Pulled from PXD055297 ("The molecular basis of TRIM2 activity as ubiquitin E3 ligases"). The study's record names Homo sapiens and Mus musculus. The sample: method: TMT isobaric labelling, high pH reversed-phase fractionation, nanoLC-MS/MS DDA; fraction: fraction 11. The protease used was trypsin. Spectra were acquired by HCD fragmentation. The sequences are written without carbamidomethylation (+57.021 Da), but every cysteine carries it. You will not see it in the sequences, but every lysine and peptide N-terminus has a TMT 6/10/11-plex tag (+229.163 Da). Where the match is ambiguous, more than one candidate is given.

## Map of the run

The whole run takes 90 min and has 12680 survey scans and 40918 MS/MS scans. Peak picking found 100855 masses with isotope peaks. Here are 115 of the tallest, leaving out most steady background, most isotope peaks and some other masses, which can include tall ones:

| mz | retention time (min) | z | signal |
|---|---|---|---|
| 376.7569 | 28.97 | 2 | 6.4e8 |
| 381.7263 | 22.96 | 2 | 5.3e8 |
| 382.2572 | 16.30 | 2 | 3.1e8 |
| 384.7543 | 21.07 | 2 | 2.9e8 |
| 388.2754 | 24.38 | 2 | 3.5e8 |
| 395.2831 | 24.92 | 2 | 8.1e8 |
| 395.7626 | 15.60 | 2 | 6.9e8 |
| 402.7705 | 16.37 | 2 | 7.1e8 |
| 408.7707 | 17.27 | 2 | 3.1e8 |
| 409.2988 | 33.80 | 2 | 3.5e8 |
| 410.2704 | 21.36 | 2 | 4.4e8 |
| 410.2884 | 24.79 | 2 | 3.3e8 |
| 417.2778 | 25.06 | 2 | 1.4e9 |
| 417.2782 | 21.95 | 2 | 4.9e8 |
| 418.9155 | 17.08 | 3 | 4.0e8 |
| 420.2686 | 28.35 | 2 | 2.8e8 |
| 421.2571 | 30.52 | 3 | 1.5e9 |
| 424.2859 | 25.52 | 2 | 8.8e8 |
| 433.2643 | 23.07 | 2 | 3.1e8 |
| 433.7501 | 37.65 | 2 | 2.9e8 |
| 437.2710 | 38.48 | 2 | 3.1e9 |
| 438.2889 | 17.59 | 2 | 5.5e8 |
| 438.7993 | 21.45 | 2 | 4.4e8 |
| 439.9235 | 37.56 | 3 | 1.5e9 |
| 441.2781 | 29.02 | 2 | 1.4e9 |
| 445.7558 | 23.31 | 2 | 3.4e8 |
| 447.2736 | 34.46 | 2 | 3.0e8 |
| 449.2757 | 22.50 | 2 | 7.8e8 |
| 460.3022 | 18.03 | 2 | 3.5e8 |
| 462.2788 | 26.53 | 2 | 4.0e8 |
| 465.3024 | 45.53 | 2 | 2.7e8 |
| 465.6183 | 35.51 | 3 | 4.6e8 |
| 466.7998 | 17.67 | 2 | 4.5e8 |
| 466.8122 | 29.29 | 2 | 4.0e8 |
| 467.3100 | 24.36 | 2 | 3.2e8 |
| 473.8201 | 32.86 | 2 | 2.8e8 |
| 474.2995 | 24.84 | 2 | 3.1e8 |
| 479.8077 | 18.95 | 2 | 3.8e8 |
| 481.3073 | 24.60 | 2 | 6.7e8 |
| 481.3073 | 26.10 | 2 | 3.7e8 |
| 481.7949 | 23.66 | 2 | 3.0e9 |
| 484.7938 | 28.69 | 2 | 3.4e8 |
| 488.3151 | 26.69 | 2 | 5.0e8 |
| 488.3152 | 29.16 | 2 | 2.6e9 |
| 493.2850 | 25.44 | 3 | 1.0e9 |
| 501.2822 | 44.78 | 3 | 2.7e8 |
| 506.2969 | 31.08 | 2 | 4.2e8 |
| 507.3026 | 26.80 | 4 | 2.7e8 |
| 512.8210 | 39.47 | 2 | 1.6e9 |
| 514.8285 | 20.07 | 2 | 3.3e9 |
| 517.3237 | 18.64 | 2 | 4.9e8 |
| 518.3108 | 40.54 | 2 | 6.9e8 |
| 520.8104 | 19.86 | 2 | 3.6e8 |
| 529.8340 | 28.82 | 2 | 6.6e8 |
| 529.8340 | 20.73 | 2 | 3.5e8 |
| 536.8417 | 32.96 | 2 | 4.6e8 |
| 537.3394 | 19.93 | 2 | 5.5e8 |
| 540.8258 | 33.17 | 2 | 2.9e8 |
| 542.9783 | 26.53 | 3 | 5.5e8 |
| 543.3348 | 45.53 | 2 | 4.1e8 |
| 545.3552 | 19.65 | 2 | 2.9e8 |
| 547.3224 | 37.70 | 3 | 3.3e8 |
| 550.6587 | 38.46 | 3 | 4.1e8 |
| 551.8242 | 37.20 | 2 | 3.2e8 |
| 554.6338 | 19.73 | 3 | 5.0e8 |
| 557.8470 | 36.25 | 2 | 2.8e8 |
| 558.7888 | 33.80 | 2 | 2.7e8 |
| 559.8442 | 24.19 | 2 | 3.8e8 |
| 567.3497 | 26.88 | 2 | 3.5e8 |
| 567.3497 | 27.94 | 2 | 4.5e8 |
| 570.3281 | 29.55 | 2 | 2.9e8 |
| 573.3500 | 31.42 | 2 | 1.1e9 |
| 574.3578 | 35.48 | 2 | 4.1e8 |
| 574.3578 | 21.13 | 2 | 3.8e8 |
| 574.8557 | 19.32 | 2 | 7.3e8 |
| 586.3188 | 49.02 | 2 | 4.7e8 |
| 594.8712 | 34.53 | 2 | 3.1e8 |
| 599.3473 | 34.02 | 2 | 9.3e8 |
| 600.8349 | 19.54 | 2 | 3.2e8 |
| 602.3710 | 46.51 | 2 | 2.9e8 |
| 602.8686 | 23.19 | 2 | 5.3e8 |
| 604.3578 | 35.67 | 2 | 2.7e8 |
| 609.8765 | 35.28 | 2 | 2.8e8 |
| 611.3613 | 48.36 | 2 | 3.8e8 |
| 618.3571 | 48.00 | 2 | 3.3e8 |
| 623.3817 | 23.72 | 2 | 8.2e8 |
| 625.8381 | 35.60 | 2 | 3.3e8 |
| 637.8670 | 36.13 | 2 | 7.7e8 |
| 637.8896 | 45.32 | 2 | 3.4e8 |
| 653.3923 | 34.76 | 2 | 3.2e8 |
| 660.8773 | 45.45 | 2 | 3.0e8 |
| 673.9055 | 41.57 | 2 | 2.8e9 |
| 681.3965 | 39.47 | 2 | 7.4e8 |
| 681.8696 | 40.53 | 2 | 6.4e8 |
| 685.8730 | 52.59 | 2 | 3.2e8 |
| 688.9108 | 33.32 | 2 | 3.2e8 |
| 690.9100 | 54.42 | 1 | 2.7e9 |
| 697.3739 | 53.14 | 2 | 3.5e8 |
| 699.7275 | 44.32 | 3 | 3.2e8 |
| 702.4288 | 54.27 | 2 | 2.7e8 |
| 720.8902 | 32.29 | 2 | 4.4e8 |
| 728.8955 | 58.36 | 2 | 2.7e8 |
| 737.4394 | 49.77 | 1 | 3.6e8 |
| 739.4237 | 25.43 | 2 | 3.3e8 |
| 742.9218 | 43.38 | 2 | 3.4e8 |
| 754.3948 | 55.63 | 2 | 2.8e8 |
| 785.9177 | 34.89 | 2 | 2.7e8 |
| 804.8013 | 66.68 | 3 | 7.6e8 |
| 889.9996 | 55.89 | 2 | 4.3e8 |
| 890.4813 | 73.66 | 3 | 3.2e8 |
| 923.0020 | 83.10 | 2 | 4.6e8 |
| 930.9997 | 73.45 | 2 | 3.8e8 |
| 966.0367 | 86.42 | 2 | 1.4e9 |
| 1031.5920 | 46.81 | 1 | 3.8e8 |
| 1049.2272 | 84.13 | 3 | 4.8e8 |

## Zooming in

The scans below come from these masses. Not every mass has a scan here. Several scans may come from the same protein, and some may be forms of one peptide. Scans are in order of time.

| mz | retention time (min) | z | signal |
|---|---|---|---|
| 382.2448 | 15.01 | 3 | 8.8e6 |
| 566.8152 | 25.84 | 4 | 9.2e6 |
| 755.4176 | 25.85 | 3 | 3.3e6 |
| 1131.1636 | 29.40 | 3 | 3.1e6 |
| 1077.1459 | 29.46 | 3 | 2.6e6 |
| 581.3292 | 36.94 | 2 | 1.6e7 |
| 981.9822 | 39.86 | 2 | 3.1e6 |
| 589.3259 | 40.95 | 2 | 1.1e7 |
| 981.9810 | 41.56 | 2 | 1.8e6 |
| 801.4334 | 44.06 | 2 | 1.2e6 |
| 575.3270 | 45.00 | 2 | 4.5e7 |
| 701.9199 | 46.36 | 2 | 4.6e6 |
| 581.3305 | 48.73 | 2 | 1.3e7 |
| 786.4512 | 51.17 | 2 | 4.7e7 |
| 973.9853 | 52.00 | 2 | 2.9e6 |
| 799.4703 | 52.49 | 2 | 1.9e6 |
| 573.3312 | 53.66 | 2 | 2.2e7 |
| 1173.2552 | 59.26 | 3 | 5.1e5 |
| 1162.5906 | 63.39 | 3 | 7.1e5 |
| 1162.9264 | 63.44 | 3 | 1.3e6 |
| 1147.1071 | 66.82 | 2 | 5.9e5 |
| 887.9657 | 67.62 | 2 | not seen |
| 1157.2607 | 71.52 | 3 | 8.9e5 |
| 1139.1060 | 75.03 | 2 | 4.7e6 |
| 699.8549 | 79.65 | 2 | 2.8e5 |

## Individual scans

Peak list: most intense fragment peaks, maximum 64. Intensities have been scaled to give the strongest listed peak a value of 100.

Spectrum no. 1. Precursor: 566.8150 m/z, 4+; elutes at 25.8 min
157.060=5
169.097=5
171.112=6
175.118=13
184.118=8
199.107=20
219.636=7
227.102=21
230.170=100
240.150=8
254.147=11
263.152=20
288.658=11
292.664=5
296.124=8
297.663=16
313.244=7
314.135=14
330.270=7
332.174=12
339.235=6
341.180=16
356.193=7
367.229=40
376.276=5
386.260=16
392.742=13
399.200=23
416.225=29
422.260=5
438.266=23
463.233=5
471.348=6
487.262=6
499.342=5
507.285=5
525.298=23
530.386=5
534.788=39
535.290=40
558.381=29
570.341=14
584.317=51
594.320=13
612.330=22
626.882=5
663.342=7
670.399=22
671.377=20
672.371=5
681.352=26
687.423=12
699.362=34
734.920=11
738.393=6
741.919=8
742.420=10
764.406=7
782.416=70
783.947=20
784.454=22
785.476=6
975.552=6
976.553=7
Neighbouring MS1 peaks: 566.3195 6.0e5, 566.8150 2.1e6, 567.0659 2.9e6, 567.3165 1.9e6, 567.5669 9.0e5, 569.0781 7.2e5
Top candidate: HASSSPESLKPTPAPGSR
Assignment confidence: near certain
Source protein: Serine/arginine repetitive matrix protein 2 (Srrm2, Q8BTI8)
Matched peaks:
169.097 int PA
171.112 int PT-CO
175.118 y1
184.118 b1 2+
199.107 int PT
219.636 b2 2+
227.102 int PE
230.170 intact tag
254.147 b3-H2O 2+
263.152 b3 2+
292.664 y6 2+
296.124 int SPE-H2O
297.663 b4-H2O 2+
314.135 int SPE
339.235 a1
341.180 b5-H2O 2+
367.229 b1
399.200 y4-NH3
416.225 y4
438.266 b2
463.233 b7 2+
471.348 int LK
487.262 y5
507.285 b3-H2O
525.298 b3
558.381 int SLK
570.341 y9 2+
584.317 y6
594.320 b4-H2O
612.330 b4
626.882 y10 2+
670.399 y11 2+
681.352 b5-H2O
687.423 int ESLK
699.362 b5
734.920 y12 2+
741.919 b10 2+
742.420 b10 2+ M+1
764.406 y8-H2O
782.416 y8

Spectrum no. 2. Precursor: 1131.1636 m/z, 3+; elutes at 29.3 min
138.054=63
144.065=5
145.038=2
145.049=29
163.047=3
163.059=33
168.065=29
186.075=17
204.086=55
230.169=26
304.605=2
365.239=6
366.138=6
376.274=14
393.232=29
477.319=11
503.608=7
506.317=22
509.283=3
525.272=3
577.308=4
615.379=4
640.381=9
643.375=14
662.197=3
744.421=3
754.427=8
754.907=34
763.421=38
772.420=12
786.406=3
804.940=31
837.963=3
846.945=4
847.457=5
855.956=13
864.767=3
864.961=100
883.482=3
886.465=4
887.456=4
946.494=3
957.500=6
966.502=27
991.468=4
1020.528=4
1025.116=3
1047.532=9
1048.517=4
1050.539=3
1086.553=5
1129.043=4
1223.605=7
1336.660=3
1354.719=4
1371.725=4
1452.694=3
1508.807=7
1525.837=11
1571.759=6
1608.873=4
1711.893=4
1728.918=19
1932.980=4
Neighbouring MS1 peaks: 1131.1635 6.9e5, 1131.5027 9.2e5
Top candidate: YIHEN(HexNAc2Hex9)YTK as its M+1 isotope
Assignment confidence: very likely
Source protein: Procollagen-lysine,2-oxoglutarate 5-dioxygenase 1 (Plod1, Q9R0E2)
Matched peaks:
138.054 ox HexNAc fragment
144.065 ox HexNAc fragment
168.065 ox HexNAc-2H2O
186.075 ox HexNAc-H2O
204.086 ox HexNAc
230.169 intact tag
365.239 a1
366.138 ox HexHexNAc
376.274 y1
393.232 b1
477.319 y2
506.317 b2
509.283 Y0 3+
525.272 b6 2+
615.379 a3
640.381 y3
643.375 b3
744.421 a4
754.427 y4
763.421 Y0 2+
772.420 b4
864.961 Y1 2+
883.482 y5
886.465 b5
966.502 Y2 2+
1020.528 y6
1047.532 Y3 2+
1525.837 Y0
1728.918 Y1

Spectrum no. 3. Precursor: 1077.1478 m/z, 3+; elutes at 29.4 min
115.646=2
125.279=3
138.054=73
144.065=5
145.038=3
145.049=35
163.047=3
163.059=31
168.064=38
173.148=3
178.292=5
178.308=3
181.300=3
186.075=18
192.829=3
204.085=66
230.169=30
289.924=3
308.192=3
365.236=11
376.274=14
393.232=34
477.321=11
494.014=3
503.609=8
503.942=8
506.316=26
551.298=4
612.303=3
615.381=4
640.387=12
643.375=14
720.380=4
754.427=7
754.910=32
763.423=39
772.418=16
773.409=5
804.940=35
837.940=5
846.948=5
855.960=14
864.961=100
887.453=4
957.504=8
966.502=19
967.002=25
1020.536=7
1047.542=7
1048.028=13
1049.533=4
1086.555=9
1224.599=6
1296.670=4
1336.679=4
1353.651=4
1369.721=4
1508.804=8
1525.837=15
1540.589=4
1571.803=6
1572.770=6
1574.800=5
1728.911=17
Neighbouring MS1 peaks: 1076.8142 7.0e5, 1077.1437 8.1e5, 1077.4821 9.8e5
Top candidate: YIHEN(HexNAc2Hex8)YTK as its M+1 isotope
Assignment confidence: very likely
Source protein: Procollagen-lysine,2-oxoglutarate 5-dioxygenase 1 (Plod1, Q9R0E2)
Matched peaks:
138.054 ox HexNAc fragment
144.065 ox HexNAc fragment
168.064 ox HexNAc-2H2O
186.075 ox HexNAc-H2O
204.085 ox HexNAc
230.169 intact tag
365.236 a1
376.274 y1
393.232 b1
477.321 y2
506.316 b2
615.381 a3
640.387 y3
643.375 b3
754.427 y4
763.423 Y0 2+
772.418 b4
864.961 Y1 2+
966.502 Y2 2+
967.002 Y2 2+ M+1
1020.536 y6
1049.533 b6
1525.837 Y0
1728.911 Y1

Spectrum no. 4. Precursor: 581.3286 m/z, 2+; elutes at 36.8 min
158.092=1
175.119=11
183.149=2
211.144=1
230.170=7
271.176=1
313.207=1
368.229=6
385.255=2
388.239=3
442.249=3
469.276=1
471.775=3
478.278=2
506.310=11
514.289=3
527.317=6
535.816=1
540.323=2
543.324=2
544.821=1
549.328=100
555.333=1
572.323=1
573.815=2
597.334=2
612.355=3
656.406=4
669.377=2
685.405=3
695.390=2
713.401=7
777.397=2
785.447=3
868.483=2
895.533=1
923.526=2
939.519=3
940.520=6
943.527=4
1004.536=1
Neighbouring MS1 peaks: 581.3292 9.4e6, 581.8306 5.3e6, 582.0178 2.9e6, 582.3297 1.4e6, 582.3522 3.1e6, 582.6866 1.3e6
Top candidate: M(ox)ELGTPLR
Assignment confidence: near certain
Source protein: Serine/arginine repetitive matrix protein 2 (Srrm2, Q8BTI8)
Matched peaks:
158.092 y1-NH3
175.119 y1
230.170 intact tag
271.176 y2-NH3
368.229 y3-NH3
385.255 y3
442.249 b2-CH4SO
469.276 y4-NH3
543.324 y5
549.328 prec-CH4SO 2+
555.333 b3-CH4SO
572.323 prec-H2O 2+
612.355 b4-CH4SO
656.406 y6
713.401 b5-CH4SO
777.397 b5
785.447 y7

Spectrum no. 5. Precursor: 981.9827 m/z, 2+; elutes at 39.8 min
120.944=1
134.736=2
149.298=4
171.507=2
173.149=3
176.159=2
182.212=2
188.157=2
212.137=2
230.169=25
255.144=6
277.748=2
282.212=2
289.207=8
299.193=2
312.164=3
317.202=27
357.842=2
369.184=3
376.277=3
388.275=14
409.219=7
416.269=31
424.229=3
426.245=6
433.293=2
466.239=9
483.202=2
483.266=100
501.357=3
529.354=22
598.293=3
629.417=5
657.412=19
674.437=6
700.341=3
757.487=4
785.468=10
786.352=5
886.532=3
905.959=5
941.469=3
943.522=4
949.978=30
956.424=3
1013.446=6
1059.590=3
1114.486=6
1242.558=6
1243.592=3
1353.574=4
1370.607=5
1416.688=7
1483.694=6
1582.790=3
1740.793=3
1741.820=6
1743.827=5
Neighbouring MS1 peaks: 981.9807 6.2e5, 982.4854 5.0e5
Top candidate: SVLQQTGGSM(ox)MDGPGPR
Assignment confidence: likely
Close rivals: SVLQQTGGSMM(ox)DGPGPR - long shot
Source protein: Serine/arginine repetitive matrix protein 2 (Srrm2, Q8BTI8)
Matched peaks (top candidate):
230.169 intact tag
255.144 y2-NH3
289.207 a1
312.164 y3-NH3
317.202 b1
388.275 a2
409.219 y4-NH3
416.269 b2
426.245 y4
466.239 y5-NH3
483.266 y5
501.357 a3
529.354 b3
598.293 y6
629.417 a4
657.412 b4
785.468 b5
949.978 prec-CH4SO 2+
956.424 y10-CH4SO
1013.446 y11-CH4SO
1114.486 y12-CH4SO
1242.558 y13-CH4SO
1370.607 y14-CH4SO
1416.688 b12-CH4SO
1483.694 y15-CH4SO

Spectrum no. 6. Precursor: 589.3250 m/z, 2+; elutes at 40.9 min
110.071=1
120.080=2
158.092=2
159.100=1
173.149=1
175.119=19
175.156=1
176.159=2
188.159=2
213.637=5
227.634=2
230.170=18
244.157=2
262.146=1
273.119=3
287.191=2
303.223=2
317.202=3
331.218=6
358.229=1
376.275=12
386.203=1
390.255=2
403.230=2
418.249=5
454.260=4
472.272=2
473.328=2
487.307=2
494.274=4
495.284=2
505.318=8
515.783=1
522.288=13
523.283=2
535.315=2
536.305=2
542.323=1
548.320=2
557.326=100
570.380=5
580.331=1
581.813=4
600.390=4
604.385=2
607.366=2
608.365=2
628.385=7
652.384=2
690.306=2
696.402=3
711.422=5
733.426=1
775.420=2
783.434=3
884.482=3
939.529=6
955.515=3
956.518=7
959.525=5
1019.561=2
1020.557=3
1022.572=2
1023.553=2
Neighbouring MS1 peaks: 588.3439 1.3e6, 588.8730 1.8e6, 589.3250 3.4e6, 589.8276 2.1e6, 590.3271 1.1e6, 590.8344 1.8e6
Top candidate: TSPLM(ox)LDR
Assignment confidence: near certain
Source protein: Serine/arginine repetitive matrix protein 2 (Srrm2, Q8BTI8)
Matched peaks:
158.092 y1-NH3
175.119 y1
230.170 intact tag
273.119 y2-NH3
303.223 a1
331.218 b1
386.203 y3-NH3
390.255 a2
403.230 y3
418.249 b2
487.307 a3
557.326 prec-CH4SO 2+
600.390 a4
628.385 b4
696.402 y6-CH4SO
711.422 b5-CH4SO
775.420 b5
783.434 y7-CH4SO
939.529 b7-CH4SO

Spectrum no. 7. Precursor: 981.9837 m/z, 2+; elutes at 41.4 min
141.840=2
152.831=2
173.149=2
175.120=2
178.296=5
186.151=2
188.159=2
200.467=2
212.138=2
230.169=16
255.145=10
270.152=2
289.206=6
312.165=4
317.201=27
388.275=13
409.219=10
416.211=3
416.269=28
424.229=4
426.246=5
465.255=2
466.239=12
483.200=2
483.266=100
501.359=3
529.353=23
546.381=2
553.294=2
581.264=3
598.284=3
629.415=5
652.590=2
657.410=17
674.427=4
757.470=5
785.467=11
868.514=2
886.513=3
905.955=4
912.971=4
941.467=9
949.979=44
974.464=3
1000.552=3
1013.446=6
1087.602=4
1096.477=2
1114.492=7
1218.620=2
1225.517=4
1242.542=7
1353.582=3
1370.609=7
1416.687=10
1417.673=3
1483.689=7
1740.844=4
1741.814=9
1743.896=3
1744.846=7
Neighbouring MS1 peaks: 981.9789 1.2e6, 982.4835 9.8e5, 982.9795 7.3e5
Top candidate: SVLQQTGGSMM(ox)DGPGPR
Assignment confidence: toss-up
Close rivals: SVLQQTGGSM(ox)MDGPGPR - toss-up
Source protein: Serine/arginine repetitive matrix protein 2 (Srrm2, Q8BTI8)
Matched peaks (top candidate):
175.120 y1
230.169 intact tag
255.145 y2-NH3
289.206 a1
312.165 y3-NH3
317.201 b1
388.275 a2
409.219 y4-NH3
416.269 b2
426.246 y4
466.239 y5-NH3
483.266 y5
501.359 a3
529.353 b3
581.264 y6-NH3
598.284 y6
629.415 a4
657.410 b4
757.470 a5
785.467 b5
868.514 b6-H2O
886.513 b6
949.979 prec-CH4SO 2+
1000.552 b8
1013.446 y11-CH4SO
1087.602 b9
1114.492 y12-CH4SO
1218.620 b10
1242.542 y13-CH4SO
1370.609 y14-CH4SO
1416.687 b12-CH4SO
1483.689 y15-CH4SO

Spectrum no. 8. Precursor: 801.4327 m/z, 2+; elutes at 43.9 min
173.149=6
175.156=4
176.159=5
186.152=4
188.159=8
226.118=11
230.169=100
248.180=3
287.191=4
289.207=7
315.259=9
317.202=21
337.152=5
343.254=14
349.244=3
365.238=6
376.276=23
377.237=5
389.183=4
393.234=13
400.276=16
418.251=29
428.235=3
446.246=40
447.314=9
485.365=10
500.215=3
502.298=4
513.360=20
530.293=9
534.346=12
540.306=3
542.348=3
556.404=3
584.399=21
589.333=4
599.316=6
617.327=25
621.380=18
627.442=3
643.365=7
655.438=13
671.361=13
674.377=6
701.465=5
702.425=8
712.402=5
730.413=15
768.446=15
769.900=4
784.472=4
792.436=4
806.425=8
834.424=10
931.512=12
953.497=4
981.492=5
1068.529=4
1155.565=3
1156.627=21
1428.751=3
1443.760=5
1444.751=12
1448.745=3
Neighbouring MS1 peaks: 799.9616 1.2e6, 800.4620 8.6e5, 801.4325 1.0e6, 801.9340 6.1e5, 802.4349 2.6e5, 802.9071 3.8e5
Top candidate: SEPQYFSSAK
Assignment confidence: near certain
Source protein: Histone-lysine N-methyltransferase 2A (Kmt2a, P55200)
Matched peaks:
230.169 intact tag
289.207 a1
317.202 b1
376.276 y1
389.183 int PQY
418.251 a2
428.235 b2-H2O
446.246 b2
447.314 y2
530.293 y7 2+
534.346 y3
621.380 y4
643.365 a4
671.361 b4
768.446 y5
792.436 prec-H2O 2+
806.425 a5
834.424 b5
931.512 y6
953.497 a6
981.492 b6
1068.529 b7
1155.565 b8
1156.627 y8

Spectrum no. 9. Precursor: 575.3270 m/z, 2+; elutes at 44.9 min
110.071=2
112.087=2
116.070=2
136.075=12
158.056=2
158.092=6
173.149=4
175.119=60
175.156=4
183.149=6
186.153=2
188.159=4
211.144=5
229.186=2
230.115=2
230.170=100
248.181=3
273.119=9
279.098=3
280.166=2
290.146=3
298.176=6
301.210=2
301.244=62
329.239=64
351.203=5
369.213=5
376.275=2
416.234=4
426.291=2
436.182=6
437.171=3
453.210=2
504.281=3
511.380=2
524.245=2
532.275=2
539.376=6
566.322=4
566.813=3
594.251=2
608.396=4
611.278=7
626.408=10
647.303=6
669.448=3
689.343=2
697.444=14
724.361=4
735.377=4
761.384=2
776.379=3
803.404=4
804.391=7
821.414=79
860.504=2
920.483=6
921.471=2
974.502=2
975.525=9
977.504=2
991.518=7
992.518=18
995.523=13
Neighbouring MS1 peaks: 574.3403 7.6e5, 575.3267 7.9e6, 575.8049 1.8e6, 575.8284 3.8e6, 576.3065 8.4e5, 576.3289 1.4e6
Top candidate: VPLSAYDR
Assignment confidence: near certain
Source protein: Serine/arginine repetitive matrix protein 2 (Srrm2, Q8BTI8)
Matched peaks:
112.087 imm R-NH3
136.075 imm Y
158.092 y1-NH3
175.119 y1
183.149 int PL-CO
211.144 int PL
230.170 intact tag
273.119 y2-NH3
279.098 int YD
280.166 int PLS-H2O
290.146 y2
298.176 int PLS
301.244 a1
329.239 b1
369.213 int PLSA
426.291 b2
436.182 y3-NH3
453.210 y3
511.380 a3
524.245 y4
532.275 int PLSAY
539.376 b3
566.322 prec-H2O 2+
566.813 prec-NH3 2+
594.251 y5-NH3
608.396 b4-H2O
611.278 y5
626.408 b4
647.303 int PLSAYD
669.448 a5
697.444 b5
724.361 y6
803.404 y7-H2O
804.391 y7-NH3
821.414 y7
860.504 b6
975.525 b7

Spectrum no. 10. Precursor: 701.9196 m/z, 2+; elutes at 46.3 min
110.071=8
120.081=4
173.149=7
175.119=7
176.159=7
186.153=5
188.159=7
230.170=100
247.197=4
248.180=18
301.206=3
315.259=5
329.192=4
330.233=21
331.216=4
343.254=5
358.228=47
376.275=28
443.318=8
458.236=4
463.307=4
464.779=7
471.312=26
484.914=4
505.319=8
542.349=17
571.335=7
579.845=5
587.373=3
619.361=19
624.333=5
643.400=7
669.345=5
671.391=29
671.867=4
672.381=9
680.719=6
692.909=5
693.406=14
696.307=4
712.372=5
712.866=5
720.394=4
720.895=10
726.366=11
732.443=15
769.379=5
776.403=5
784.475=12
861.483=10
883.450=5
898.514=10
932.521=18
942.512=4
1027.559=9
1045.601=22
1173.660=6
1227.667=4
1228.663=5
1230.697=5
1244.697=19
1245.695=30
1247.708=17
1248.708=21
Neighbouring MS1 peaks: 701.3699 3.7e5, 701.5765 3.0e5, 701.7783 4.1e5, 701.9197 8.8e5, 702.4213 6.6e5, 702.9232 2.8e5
Top candidate: QLAELNEK
Assignment confidence: near certain
Source protein: Serine/arginine repetitive matrix protein 2 (Srrm2, Q8BTI8)
Matched peaks:
230.170 intact tag
330.233 a1
358.228 b1
376.275 y1
443.318 a2
471.312 b2
505.319 y2
542.349 b3
619.361 y3
643.400 a4
671.391 b4
692.909 prec-H2O 2+
693.406 prec-NH3 2+
732.443 y4
784.475 b5
861.483 y5
898.514 b6
932.521 y6
1027.559 b7
1045.601 y7

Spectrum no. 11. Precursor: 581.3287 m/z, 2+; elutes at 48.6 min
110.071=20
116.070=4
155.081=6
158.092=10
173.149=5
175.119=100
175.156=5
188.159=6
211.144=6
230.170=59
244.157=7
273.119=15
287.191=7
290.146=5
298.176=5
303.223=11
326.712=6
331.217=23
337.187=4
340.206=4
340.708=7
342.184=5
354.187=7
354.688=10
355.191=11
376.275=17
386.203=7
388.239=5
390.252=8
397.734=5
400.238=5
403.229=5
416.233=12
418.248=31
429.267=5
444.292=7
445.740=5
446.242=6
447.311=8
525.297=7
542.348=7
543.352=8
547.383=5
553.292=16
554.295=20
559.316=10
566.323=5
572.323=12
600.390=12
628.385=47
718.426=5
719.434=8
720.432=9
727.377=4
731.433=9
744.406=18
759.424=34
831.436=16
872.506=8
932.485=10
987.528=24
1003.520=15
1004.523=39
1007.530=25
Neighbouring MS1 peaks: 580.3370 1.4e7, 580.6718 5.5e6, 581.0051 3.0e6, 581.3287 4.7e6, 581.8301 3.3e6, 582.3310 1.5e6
Against scan 6, this peptide measures about 15.99 Da lighter. Recurring here: that scan's b1, b2, b4, y1 and y3. Moved by the same mass: scan 6's b5 to 759.424.
Top candidate: TSPLMLDR
Assignment confidence: near certain
Source protein: Serine/arginine repetitive matrix protein 2 (Srrm2, Q8BTI8)
Matched peaks:
158.092 y1-NH3
175.119 y1
211.144 int PL
230.170 intact tag
273.119 y2-NH3
290.146 y2
298.176 int SPL
303.223 a1
331.217 b1
342.184 int PLM
386.203 y3-NH3
390.252 a2
400.238 b2-H2O
403.229 y3
418.248 b2
572.323 prec-H2O 2+
600.390 a4
628.385 b4
727.377 y6-NH3
731.433 a5
744.406 y6
759.424 b5
831.436 y7
872.506 b6
987.528 b7

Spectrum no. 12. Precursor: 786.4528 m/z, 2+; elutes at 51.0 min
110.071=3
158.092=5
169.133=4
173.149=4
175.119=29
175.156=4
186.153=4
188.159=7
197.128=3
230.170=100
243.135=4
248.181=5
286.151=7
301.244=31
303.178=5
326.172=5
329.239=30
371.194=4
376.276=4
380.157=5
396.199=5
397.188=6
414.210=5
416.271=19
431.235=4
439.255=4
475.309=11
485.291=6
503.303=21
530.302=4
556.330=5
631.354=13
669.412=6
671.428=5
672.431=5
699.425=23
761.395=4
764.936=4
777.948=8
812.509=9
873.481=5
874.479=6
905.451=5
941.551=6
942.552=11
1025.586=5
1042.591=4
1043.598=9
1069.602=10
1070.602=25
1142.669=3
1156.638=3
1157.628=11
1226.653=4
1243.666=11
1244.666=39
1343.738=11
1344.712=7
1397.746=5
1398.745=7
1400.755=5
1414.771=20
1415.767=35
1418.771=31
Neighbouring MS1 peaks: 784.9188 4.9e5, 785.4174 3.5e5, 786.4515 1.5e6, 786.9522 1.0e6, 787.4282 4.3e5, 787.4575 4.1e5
Top candidate: VSSPVLETVQQR
Assignment confidence: near certain
Source protein: Serine/arginine repetitive matrix protein 2 (Srrm2, Q8BTI8)
Matched peaks:
158.092 y1-NH3
175.119 y1
230.170 intact tag
286.151 y2-NH3
301.244 a1
303.178 y2
329.239 b1
371.194 int SSPV
414.210 y3-NH3
416.271 b2
431.235 y3
439.255 int PVLE
475.309 a3
485.291 b3-H2O
503.303 b3
530.302 y4
631.354 y5
671.428 a5
699.425 b5
812.509 b6
873.481 y7
941.551 b7
1042.591 b8
1069.602 y9
1156.638 y10
1243.666 y11

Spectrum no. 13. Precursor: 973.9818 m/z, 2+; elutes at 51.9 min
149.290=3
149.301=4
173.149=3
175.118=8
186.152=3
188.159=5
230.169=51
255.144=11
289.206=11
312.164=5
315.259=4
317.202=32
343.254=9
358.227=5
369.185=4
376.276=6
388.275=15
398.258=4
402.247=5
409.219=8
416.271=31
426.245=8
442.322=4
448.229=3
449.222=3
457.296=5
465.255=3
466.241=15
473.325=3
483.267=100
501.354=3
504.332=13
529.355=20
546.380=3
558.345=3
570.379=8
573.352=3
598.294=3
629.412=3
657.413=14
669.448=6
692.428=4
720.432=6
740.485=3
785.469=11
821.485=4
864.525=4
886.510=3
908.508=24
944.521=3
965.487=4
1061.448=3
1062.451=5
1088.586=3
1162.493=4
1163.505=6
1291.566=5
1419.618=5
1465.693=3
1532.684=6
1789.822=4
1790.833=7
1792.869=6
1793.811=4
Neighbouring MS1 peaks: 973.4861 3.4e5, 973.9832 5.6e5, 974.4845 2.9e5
Top candidate: SVLQQTGGSMMDGPGPR
Assignment confidence: near certain
Source protein: Serine/arginine repetitive matrix protein 2 (Srrm2, Q8BTI8)
Matched peaks:
175.118 y1
230.169 intact tag
255.144 y2-NH3
289.206 a1
312.164 y3-NH3
317.202 b1
388.275 a2
398.258 b2-H2O
409.219 y4-NH3
416.271 b2
426.245 y4
466.241 y5-NH3
483.267 y5
501.354 a3
529.355 b3
598.294 y6
629.412 a4
657.413 b4
785.469 b5
886.510 b6
1061.448 y11
1162.493 y12

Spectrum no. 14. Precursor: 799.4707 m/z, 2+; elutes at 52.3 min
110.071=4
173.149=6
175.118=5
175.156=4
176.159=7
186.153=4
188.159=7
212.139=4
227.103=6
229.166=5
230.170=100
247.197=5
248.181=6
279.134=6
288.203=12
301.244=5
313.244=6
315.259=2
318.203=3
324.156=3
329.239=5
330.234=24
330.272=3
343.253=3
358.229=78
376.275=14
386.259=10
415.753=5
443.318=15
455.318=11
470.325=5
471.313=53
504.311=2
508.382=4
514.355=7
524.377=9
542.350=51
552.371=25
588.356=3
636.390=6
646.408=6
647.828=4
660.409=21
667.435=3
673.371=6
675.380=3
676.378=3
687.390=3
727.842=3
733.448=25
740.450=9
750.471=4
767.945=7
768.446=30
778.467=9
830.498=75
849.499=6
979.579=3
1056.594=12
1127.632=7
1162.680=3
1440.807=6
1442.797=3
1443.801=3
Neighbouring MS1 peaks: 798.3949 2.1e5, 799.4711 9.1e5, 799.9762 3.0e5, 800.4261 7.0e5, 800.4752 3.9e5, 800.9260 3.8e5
Top candidate: QIAPEPPKPY
Assignment confidence: near certain
Source protein: Serine/arginine repetitive matrix protein 2 (Srrm2, Q8BTI8)
Matched peaks:
227.103 int PE
230.170 intact tag
279.134 y2
324.156 int PEP
330.234 a1
358.229 b1
415.753 y5 2+
443.318 a2
455.318 int PK
471.313 b2
514.355 a3
542.350 b3
552.371 int PPK
636.390 y3
660.409 b8 2+
733.448 y4
740.450 a5
768.446 b5
778.467 int PEPPK
830.498 y5
1056.594 y7
1127.632 y8

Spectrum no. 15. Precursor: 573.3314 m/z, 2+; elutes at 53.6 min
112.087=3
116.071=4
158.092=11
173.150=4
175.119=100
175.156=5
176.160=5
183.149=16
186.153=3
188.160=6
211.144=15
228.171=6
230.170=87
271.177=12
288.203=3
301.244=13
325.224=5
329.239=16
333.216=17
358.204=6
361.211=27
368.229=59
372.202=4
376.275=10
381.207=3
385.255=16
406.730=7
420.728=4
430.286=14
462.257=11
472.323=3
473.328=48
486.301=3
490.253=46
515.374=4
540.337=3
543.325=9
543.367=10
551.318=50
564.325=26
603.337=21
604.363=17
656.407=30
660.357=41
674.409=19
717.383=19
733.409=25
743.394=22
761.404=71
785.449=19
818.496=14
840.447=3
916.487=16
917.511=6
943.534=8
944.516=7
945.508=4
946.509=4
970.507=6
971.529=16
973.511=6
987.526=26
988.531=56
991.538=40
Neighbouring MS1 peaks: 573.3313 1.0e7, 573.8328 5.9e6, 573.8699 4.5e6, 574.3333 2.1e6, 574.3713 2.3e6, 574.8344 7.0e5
Relative to scan 4, this peptide measures about 15.99 Da lighter. The peaks in common include scan 4's y1, y3, y5, y6 and y7. Shifted by that mass: scan 4's b5 to 761.404.
Top candidate: MELGTPLR
Assignment confidence: near certain
Source protein: Serine/arginine repetitive matrix protein 2 (Srrm2, Q8BTI8)
Matched peaks:
112.087 imm R-NH3
158.092 y1-NH3
175.119 y1
183.149 int PL-CO
211.144 int PL
230.170 intact tag
271.177 y2-NH3
288.203 y2
333.216 a1
361.211 b1
368.229 y3-NH3
385.255 y3
462.257 a2
486.301 y4
490.253 b2
543.325 y5
564.325 prec-H2O 2+
603.337 b3
656.407 y6
660.357 b4
733.409 a5
743.394 b5-H2O
761.404 b5
785.449 y7
840.447 b6-H2O

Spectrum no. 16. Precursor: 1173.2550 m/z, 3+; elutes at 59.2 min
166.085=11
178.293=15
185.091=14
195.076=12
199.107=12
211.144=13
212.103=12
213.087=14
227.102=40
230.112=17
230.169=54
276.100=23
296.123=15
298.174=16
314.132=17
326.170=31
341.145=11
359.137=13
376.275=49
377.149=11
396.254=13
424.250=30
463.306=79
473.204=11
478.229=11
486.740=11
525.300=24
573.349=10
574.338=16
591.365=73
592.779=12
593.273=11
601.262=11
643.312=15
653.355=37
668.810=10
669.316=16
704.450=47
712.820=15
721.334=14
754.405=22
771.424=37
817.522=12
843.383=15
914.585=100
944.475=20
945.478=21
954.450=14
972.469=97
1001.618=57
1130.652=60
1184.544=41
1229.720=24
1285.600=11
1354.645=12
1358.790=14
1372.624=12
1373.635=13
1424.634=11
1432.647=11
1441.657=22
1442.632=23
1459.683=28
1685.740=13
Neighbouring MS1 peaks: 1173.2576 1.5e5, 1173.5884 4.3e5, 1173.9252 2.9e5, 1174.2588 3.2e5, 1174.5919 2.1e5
Top candidate: GHTQTW(diox)PDTSSPEVM(ox)QTQVESPLLQSK
Assignment confidence: very likely
Source protein: Serine/arginine repetitive matrix protein 2 (Srrm2, Q8BTI8)
Matched peaks:
185.091 int SP
199.107 int PE-CO
211.144 int PL
212.103 int TQ-H2O
213.087 int PD
227.102 int PE
230.112 int TQ
230.169 intact tag
276.100 int M(ox)Q
296.123 int PDT-H2O
298.174 int SPL
314.132 int PDT
326.170 int PEV
359.137 int M(ox)QT-H2O
376.275 y1
377.149 int M(ox)QT
396.254 a2
424.250 b2
463.306 y2
473.204 int PEVM(ox)
478.229 b6-NH3 2+
486.740 b6 2+
525.300 b3
573.349 y3-H2O
574.338 y3-NH3
591.365 y3
592.779 b8 2+
601.262 int PEVM(ox)Q
643.312 b9 2+
653.355 b4
704.450 y4
721.334 b11-H2O 2+
754.405 b5
817.522 y5
843.383 b13 2+
914.585 y6
944.475 a6
945.478 a6 M+1
954.450 b6-H2O
972.469 b6
1001.618 y7
1130.652 y8
1184.544 b8
1229.720 y9
1285.600 b9
1372.624 b10
1373.635 b10 M+1
1441.657 b11-H2O
1442.632 b11-NH3
1685.740 b13

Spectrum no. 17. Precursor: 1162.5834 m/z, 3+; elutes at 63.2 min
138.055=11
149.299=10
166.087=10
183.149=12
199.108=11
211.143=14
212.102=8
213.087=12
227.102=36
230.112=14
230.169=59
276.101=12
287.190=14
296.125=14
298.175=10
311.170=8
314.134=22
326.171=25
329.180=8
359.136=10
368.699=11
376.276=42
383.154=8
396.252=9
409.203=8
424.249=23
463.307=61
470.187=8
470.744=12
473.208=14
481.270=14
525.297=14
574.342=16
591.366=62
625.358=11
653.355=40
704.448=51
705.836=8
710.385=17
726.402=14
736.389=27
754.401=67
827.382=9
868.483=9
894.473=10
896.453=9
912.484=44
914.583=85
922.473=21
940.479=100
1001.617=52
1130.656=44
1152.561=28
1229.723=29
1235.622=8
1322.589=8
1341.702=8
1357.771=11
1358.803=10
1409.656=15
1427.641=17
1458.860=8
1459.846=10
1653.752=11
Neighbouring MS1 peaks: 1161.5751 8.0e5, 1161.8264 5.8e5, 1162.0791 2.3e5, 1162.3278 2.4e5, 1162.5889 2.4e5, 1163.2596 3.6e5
Compared with scan 16, the neutral mass is about 32.01 Da lighter. Recurring here: scan 16's y1, y2, y3, y4, y6, y7, y8 and y9. Moved by the same mass, divided by the ion's charge: that scan's b6 2+ to 470.744, b13 to 1653.752, b13 2+ to 827.382.
Top candidate: GHTQTWPDTSSPEVM(ox)QTQVESPLLQSK
Assignment confidence: very likely
Source protein: Serine/arginine repetitive matrix protein 2 (Srrm2, Q8BTI8)
Matched peaks:
183.149 int PL-CO
199.108 int PE-CO
211.143 int PL
212.102 int TQ-H2O
213.087 int PD
227.102 int PE
230.112 int TQ
230.169 intact tag
276.101 int M(ox)Q
287.190 b1
296.125 int PDT-H2O
298.175 int SPL
311.170 int TQV-H2O
314.134 int PDT
326.171 int PEV
329.180 int TQV
368.699 b5-H2O 2+
376.276 y1
396.252 a2
424.249 b2
463.307 y2
470.744 b6 2+
473.208 int PEVM(ox)
525.297 b3
574.342 y3-NH3
591.366 y3
625.358 a4
653.355 b4
704.448 y4
726.402 a5
736.389 b5-H2O
754.401 b5
827.382 b13 2+
912.484 a6
914.583 y6
922.473 b6-H2O
940.479 b6
1001.617 y7
1130.656 y8
1152.561 b8
1229.723 y9
1357.771 y10
1409.656 b11-H2O
1653.752 b13

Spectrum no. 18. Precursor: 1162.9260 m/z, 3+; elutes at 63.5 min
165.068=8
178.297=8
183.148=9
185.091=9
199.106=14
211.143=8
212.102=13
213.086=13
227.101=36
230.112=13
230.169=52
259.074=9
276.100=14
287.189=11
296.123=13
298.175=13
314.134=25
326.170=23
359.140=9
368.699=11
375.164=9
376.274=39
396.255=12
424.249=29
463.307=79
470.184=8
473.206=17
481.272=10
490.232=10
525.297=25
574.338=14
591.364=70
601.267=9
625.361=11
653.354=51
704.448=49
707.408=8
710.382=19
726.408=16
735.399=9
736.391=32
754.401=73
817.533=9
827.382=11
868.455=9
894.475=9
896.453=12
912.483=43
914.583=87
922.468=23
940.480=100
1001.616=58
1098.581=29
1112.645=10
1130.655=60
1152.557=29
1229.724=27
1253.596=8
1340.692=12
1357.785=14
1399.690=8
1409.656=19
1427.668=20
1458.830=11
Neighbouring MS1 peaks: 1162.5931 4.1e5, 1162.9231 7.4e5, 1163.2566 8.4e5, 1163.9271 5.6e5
Top candidate: GHTQTWPDTSSPEVM(ox)QTQVESPLLQSK as its M+1 isotope
Assignment confidence: near certain
Source protein: Serine/arginine repetitive matrix protein 2 (Srrm2, Q8BTI8)
Matched peaks:
183.148 int PL-CO
185.091 int SP
199.106 int PE-CO
211.143 int PL
212.102 int TQ-H2O
213.086 int PD
227.101 int PE
230.112 int TQ
230.169 intact tag
276.100 int M(ox)Q
287.189 b1
296.123 int PDT-H2O
298.175 int SPL
314.134 int PDT
326.170 int PEV
368.699 b5-H2O 2+
376.274 y1
396.255 a2
424.249 b2
463.307 y2
473.206 int PEVM(ox)
525.297 b3
574.338 y3-NH3
591.364 y3
601.267 int PEVM(ox)Q
625.361 a4
653.354 b4
704.448 y4
726.408 a5
736.391 b5-H2O
754.401 b5
817.533 y5
827.382 b13 2+
912.483 a6
914.583 y6
922.468 b6-H2O
940.480 b6
1001.616 y7
1112.645 y8-H2O
1130.655 y8
1152.557 b8
1229.724 y9
1253.596 b9
1357.785 y10
1409.656 b11-H2O
1427.668 b11
1458.830 y11

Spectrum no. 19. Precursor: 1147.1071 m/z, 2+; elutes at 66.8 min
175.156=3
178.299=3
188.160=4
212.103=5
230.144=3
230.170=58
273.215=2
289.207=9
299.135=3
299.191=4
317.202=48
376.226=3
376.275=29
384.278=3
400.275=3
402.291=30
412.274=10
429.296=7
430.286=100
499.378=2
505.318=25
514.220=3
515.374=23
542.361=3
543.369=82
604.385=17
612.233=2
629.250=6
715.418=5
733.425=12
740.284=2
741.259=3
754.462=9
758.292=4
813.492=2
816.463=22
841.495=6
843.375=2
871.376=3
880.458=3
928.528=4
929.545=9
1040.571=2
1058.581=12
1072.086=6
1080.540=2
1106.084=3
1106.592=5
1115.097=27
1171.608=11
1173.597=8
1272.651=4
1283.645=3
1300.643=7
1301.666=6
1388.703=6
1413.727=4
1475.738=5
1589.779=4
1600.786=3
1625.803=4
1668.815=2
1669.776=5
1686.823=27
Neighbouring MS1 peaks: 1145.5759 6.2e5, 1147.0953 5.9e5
Top candidate: SLLPNSSQDELM(ox)EVEK
Assignment confidence: near certain
Source protein: Serine/arginine repetitive matrix protein 2 (Srrm2, Q8BTI8)
Matched peaks:
212.103 int PN
230.170 intact tag
289.207 a1
299.135 int PNS
317.202 b1
376.275 y1
402.291 a2
412.274 b2-H2O
430.286 b2
505.318 y2
514.220 int PNSSQ
515.374 a3
543.369 b3
604.385 y3
629.250 int PNSSQD
715.418 y4-H2O
733.425 y4
754.462 b5
816.463 y5-CH4SO
841.495 b6
880.458 y5
928.528 b7
929.545 y6-CH4SO
1115.097 prec-CH4SO 2+
1171.608 b9
1272.651 a10
1283.645 b10-NH3
1300.643 b10
1301.666 y9-CH4SO
1388.703 y10-CH4SO
1413.727 b11
1475.738 y11-CH4SO
1589.779 y12-CH4SO
1686.823 y13-CH4SO

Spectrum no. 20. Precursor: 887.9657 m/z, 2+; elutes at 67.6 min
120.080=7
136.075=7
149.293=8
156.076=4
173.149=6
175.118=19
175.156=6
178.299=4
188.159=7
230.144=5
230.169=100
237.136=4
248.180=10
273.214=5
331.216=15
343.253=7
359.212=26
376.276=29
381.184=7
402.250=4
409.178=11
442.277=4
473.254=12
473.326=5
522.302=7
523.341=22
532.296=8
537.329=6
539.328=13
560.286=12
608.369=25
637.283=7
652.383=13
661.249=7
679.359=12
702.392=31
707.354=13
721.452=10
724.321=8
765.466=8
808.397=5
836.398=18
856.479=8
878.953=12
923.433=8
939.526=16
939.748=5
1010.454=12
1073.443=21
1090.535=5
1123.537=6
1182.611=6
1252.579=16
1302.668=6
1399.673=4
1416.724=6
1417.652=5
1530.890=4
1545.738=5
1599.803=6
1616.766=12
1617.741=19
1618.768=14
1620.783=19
Top candidate: ENSFESSLEFK
Assignment confidence: near certain
Source protein: Serine/arginine repetitive matrix protein 2 (Srrm2, Q8BTI8)
Matched peaks:
120.080 imm F
230.169 intact tag
331.216 a1
359.212 b1
376.276 y1
473.254 b2
523.341 y2
532.296 a3
560.286 b3
652.383 y3
679.359 a4
707.354 b4
765.466 y4
808.397 a5
836.398 b5
878.953 prec-H2O 2+
923.433 b6
939.526 y6
1010.454 b7
1123.537 b8
1252.579 b9
1302.668 y9
1399.673 b10
1416.724 y10

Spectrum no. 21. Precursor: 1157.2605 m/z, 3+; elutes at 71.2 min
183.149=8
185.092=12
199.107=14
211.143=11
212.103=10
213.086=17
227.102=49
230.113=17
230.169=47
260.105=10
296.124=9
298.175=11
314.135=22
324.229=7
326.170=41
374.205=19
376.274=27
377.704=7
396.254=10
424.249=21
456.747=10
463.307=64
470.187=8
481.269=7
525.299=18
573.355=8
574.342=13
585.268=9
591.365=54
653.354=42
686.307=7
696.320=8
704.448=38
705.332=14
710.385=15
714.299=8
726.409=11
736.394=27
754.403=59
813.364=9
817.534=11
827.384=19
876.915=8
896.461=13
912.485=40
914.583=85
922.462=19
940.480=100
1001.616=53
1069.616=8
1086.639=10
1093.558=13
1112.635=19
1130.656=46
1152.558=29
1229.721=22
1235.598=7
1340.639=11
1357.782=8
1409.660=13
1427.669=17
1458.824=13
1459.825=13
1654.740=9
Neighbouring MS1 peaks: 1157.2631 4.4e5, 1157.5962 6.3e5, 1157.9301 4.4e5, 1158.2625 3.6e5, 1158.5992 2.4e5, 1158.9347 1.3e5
Against scan 17, this peptide measures about 15.97 Da lighter. Recurring here: scan 17's y2, y3, y4, y6, y7, y8, y9 and y10.
Top candidate: GHTQTWPDTSSPEVMQTQVESPLLQSK
Assignment confidence: near certain
Source protein: Serine/arginine repetitive matrix protein 2 (Srrm2, Q8BTI8)
Matched peaks:
183.149 int PL-CO
185.092 int SP
199.107 int PE-CO
211.143 int PL
212.103 int TQ-H2O
213.086 int PD
227.102 int PE
230.113 int TQ
230.169 intact tag
260.105 int MQ
296.124 int PDT-H2O
298.175 int SPL
314.135 int PDT
324.229 int PLL
326.170 int PEV
376.274 y1
377.704 b5 2+
396.254 a2
424.249 b2
463.307 y2
525.299 b3
573.355 y3-H2O
574.342 y3-NH3
585.268 int PEVMQ
591.365 y3
653.354 b4
704.448 y4
705.332 b11-H2O 2+
726.409 a5
736.394 b5-H2O
754.403 b5
817.534 y5
827.384 b13 2+
876.915 b14 2+
912.485 a6
914.583 y6
922.462 b6-H2O
940.480 b6
1001.616 y7
1130.656 y8
1152.558 b8
1229.721 y9
1235.598 b9-H2O
1340.639 b10
1357.782 y10
1409.660 b11-H2O
1427.669 b11
1458.824 y11
1459.825 y11 M+1

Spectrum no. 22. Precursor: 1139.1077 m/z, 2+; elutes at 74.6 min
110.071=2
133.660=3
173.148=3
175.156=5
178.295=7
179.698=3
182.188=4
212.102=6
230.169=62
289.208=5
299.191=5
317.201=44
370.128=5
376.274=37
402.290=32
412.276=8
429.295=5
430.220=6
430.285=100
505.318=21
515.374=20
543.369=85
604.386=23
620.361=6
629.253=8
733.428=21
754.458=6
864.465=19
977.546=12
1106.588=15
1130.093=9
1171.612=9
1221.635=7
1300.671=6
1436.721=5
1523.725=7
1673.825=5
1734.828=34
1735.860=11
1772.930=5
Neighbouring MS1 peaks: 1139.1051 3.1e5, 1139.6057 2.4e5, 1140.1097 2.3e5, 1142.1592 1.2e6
Against scan 19, this peptide measures about 16.00 Da lighter. Recurring here: that scan's b3, b5, b9, b10, y1, y2, y3 and y4. Shifted by that mass: scan 19's y5 to 864.465.
Top candidate: SLLPNSSQDELMEVEK
Assignment confidence: near certain
Source protein: Serine/arginine repetitive matrix protein 2 (Srrm2, Q8BTI8)
Matched peaks:
212.102 int PN
230.169 intact tag
289.208 a1
317.201 b1
376.274 y1
402.290 a2
412.276 b2-H2O
430.285 b2
505.318 y2
515.374 a3
543.369 b3
604.386 y3
629.253 int PNSSQD
733.428 y4
754.458 b5
864.465 y5
977.546 y6
1106.588 y7
1130.093 prec-H2O 2+
1171.612 b9
1221.635 y8
1300.671 b10
1436.721 y10
1523.725 y11
1673.825 b13
1734.828 y13

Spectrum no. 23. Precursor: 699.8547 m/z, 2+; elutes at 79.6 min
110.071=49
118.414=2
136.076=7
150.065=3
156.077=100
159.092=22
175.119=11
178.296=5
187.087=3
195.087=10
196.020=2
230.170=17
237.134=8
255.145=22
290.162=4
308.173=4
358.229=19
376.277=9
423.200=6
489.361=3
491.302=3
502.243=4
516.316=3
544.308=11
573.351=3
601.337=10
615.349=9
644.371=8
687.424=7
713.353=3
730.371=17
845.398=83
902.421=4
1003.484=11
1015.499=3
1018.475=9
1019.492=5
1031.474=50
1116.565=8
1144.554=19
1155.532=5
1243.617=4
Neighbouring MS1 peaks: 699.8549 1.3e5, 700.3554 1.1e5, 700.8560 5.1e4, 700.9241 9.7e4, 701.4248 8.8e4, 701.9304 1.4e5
Top candidate: QWADDWLVH
Assignment confidence: near certain
Source protein: Prostaglandin E synthase 2 (Ptges2, Q8BWM0)
Matched peaks:
110.071 imm H
156.077 y1
159.092 imm W
230.170 intact tag
237.134 y2-H2O
255.145 y2
358.229 b1
516.316 a2
544.308 b2
615.349 b3
730.371 b4
845.398 b5
1003.484 a6
1031.474 b6
1116.565 a7
1144.554 b7

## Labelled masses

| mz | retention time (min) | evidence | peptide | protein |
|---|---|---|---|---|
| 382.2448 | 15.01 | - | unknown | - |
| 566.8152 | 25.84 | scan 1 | HASSSPESLKPTPAPGSR | Srrm2 |
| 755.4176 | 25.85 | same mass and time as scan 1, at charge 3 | HASSSPESLKPTPAPGSR | Srrm2 |
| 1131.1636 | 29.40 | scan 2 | YIHEN(HexNAc2Hex9)YTK as its M+1 isotope | Plod1 |
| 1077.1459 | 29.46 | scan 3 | YIHEN(HexNAc2Hex8)YTK as its M+1 isotope | Plod1 |
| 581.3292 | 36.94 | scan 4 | M(ox)ELGTPLR | Srrm2 |
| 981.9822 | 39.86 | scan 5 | SVLQQTGGSM(ox)MDGPGPR (site uncertain) | Srrm2 |
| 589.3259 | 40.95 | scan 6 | TSPLM(ox)LDR | Srrm2 |
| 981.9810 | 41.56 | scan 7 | SVLQQTGGSMM(ox)DGPGPR (site uncertain) | Srrm2 |
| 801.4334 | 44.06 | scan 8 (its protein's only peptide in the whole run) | SEPQYFSSAK | Kmt2a (rests on one peptide) |
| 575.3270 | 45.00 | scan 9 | VPLSAYDR | Srrm2 |
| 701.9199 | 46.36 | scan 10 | QLAELNEK | Srrm2 |
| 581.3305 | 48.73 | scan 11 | TSPLMLDR | Srrm2 |
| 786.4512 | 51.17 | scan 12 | VSSPVLETVQQR | Srrm2 |
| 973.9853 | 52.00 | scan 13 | SVLQQTGGSMMDGPGPR | Srrm2 |
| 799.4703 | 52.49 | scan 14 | QIAPEPPKPY | Srrm2 |
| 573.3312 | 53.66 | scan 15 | MELGTPLR | Srrm2 |
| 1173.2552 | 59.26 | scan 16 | GHTQTW(diox)PDTSSPEVM(ox)QTQVESPLLQSK | Srrm2 |
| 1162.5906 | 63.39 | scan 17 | GHTQTWPDTSSPEVM(ox)QTQVESPLLQSK | Srrm2 |
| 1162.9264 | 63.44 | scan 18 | GHTQTWPDTSSPEVM(ox)QTQVESPLLQSK as its M+1 isotope | Srrm2 |
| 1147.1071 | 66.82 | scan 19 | SLLPNSSQDELM(ox)EVEK | Srrm2 |
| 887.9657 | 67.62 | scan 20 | ENSFESSLEFK | Srrm2 |
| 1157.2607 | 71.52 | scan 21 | GHTQTWPDTSSPEVMQTQVESPLLQSK | Srrm2 |
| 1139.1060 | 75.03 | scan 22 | SLLPNSSQDELMEVEK | Srrm2 |
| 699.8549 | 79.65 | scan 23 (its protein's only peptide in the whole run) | QWADDWLVH | Ptges2 (rests on one peptide) |

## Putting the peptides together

- Scans 1, 4, 5, 6, 7, 9, 10, 11, 12, 13, 14, 15, 16, 17, 18, 19, 20, 21 and 22: 11 peptides of Serine/arginine repetitive matrix protein 2 (Srrm2, Q8BTI8). These scans cover residues 123-130, 162-171, 431-448, 951-958, 1028-1054, 1188-1203, 1282-1292, 1358-1369, 2099-2115, 2338-2345 and 2350-2357 of its 2703 residues.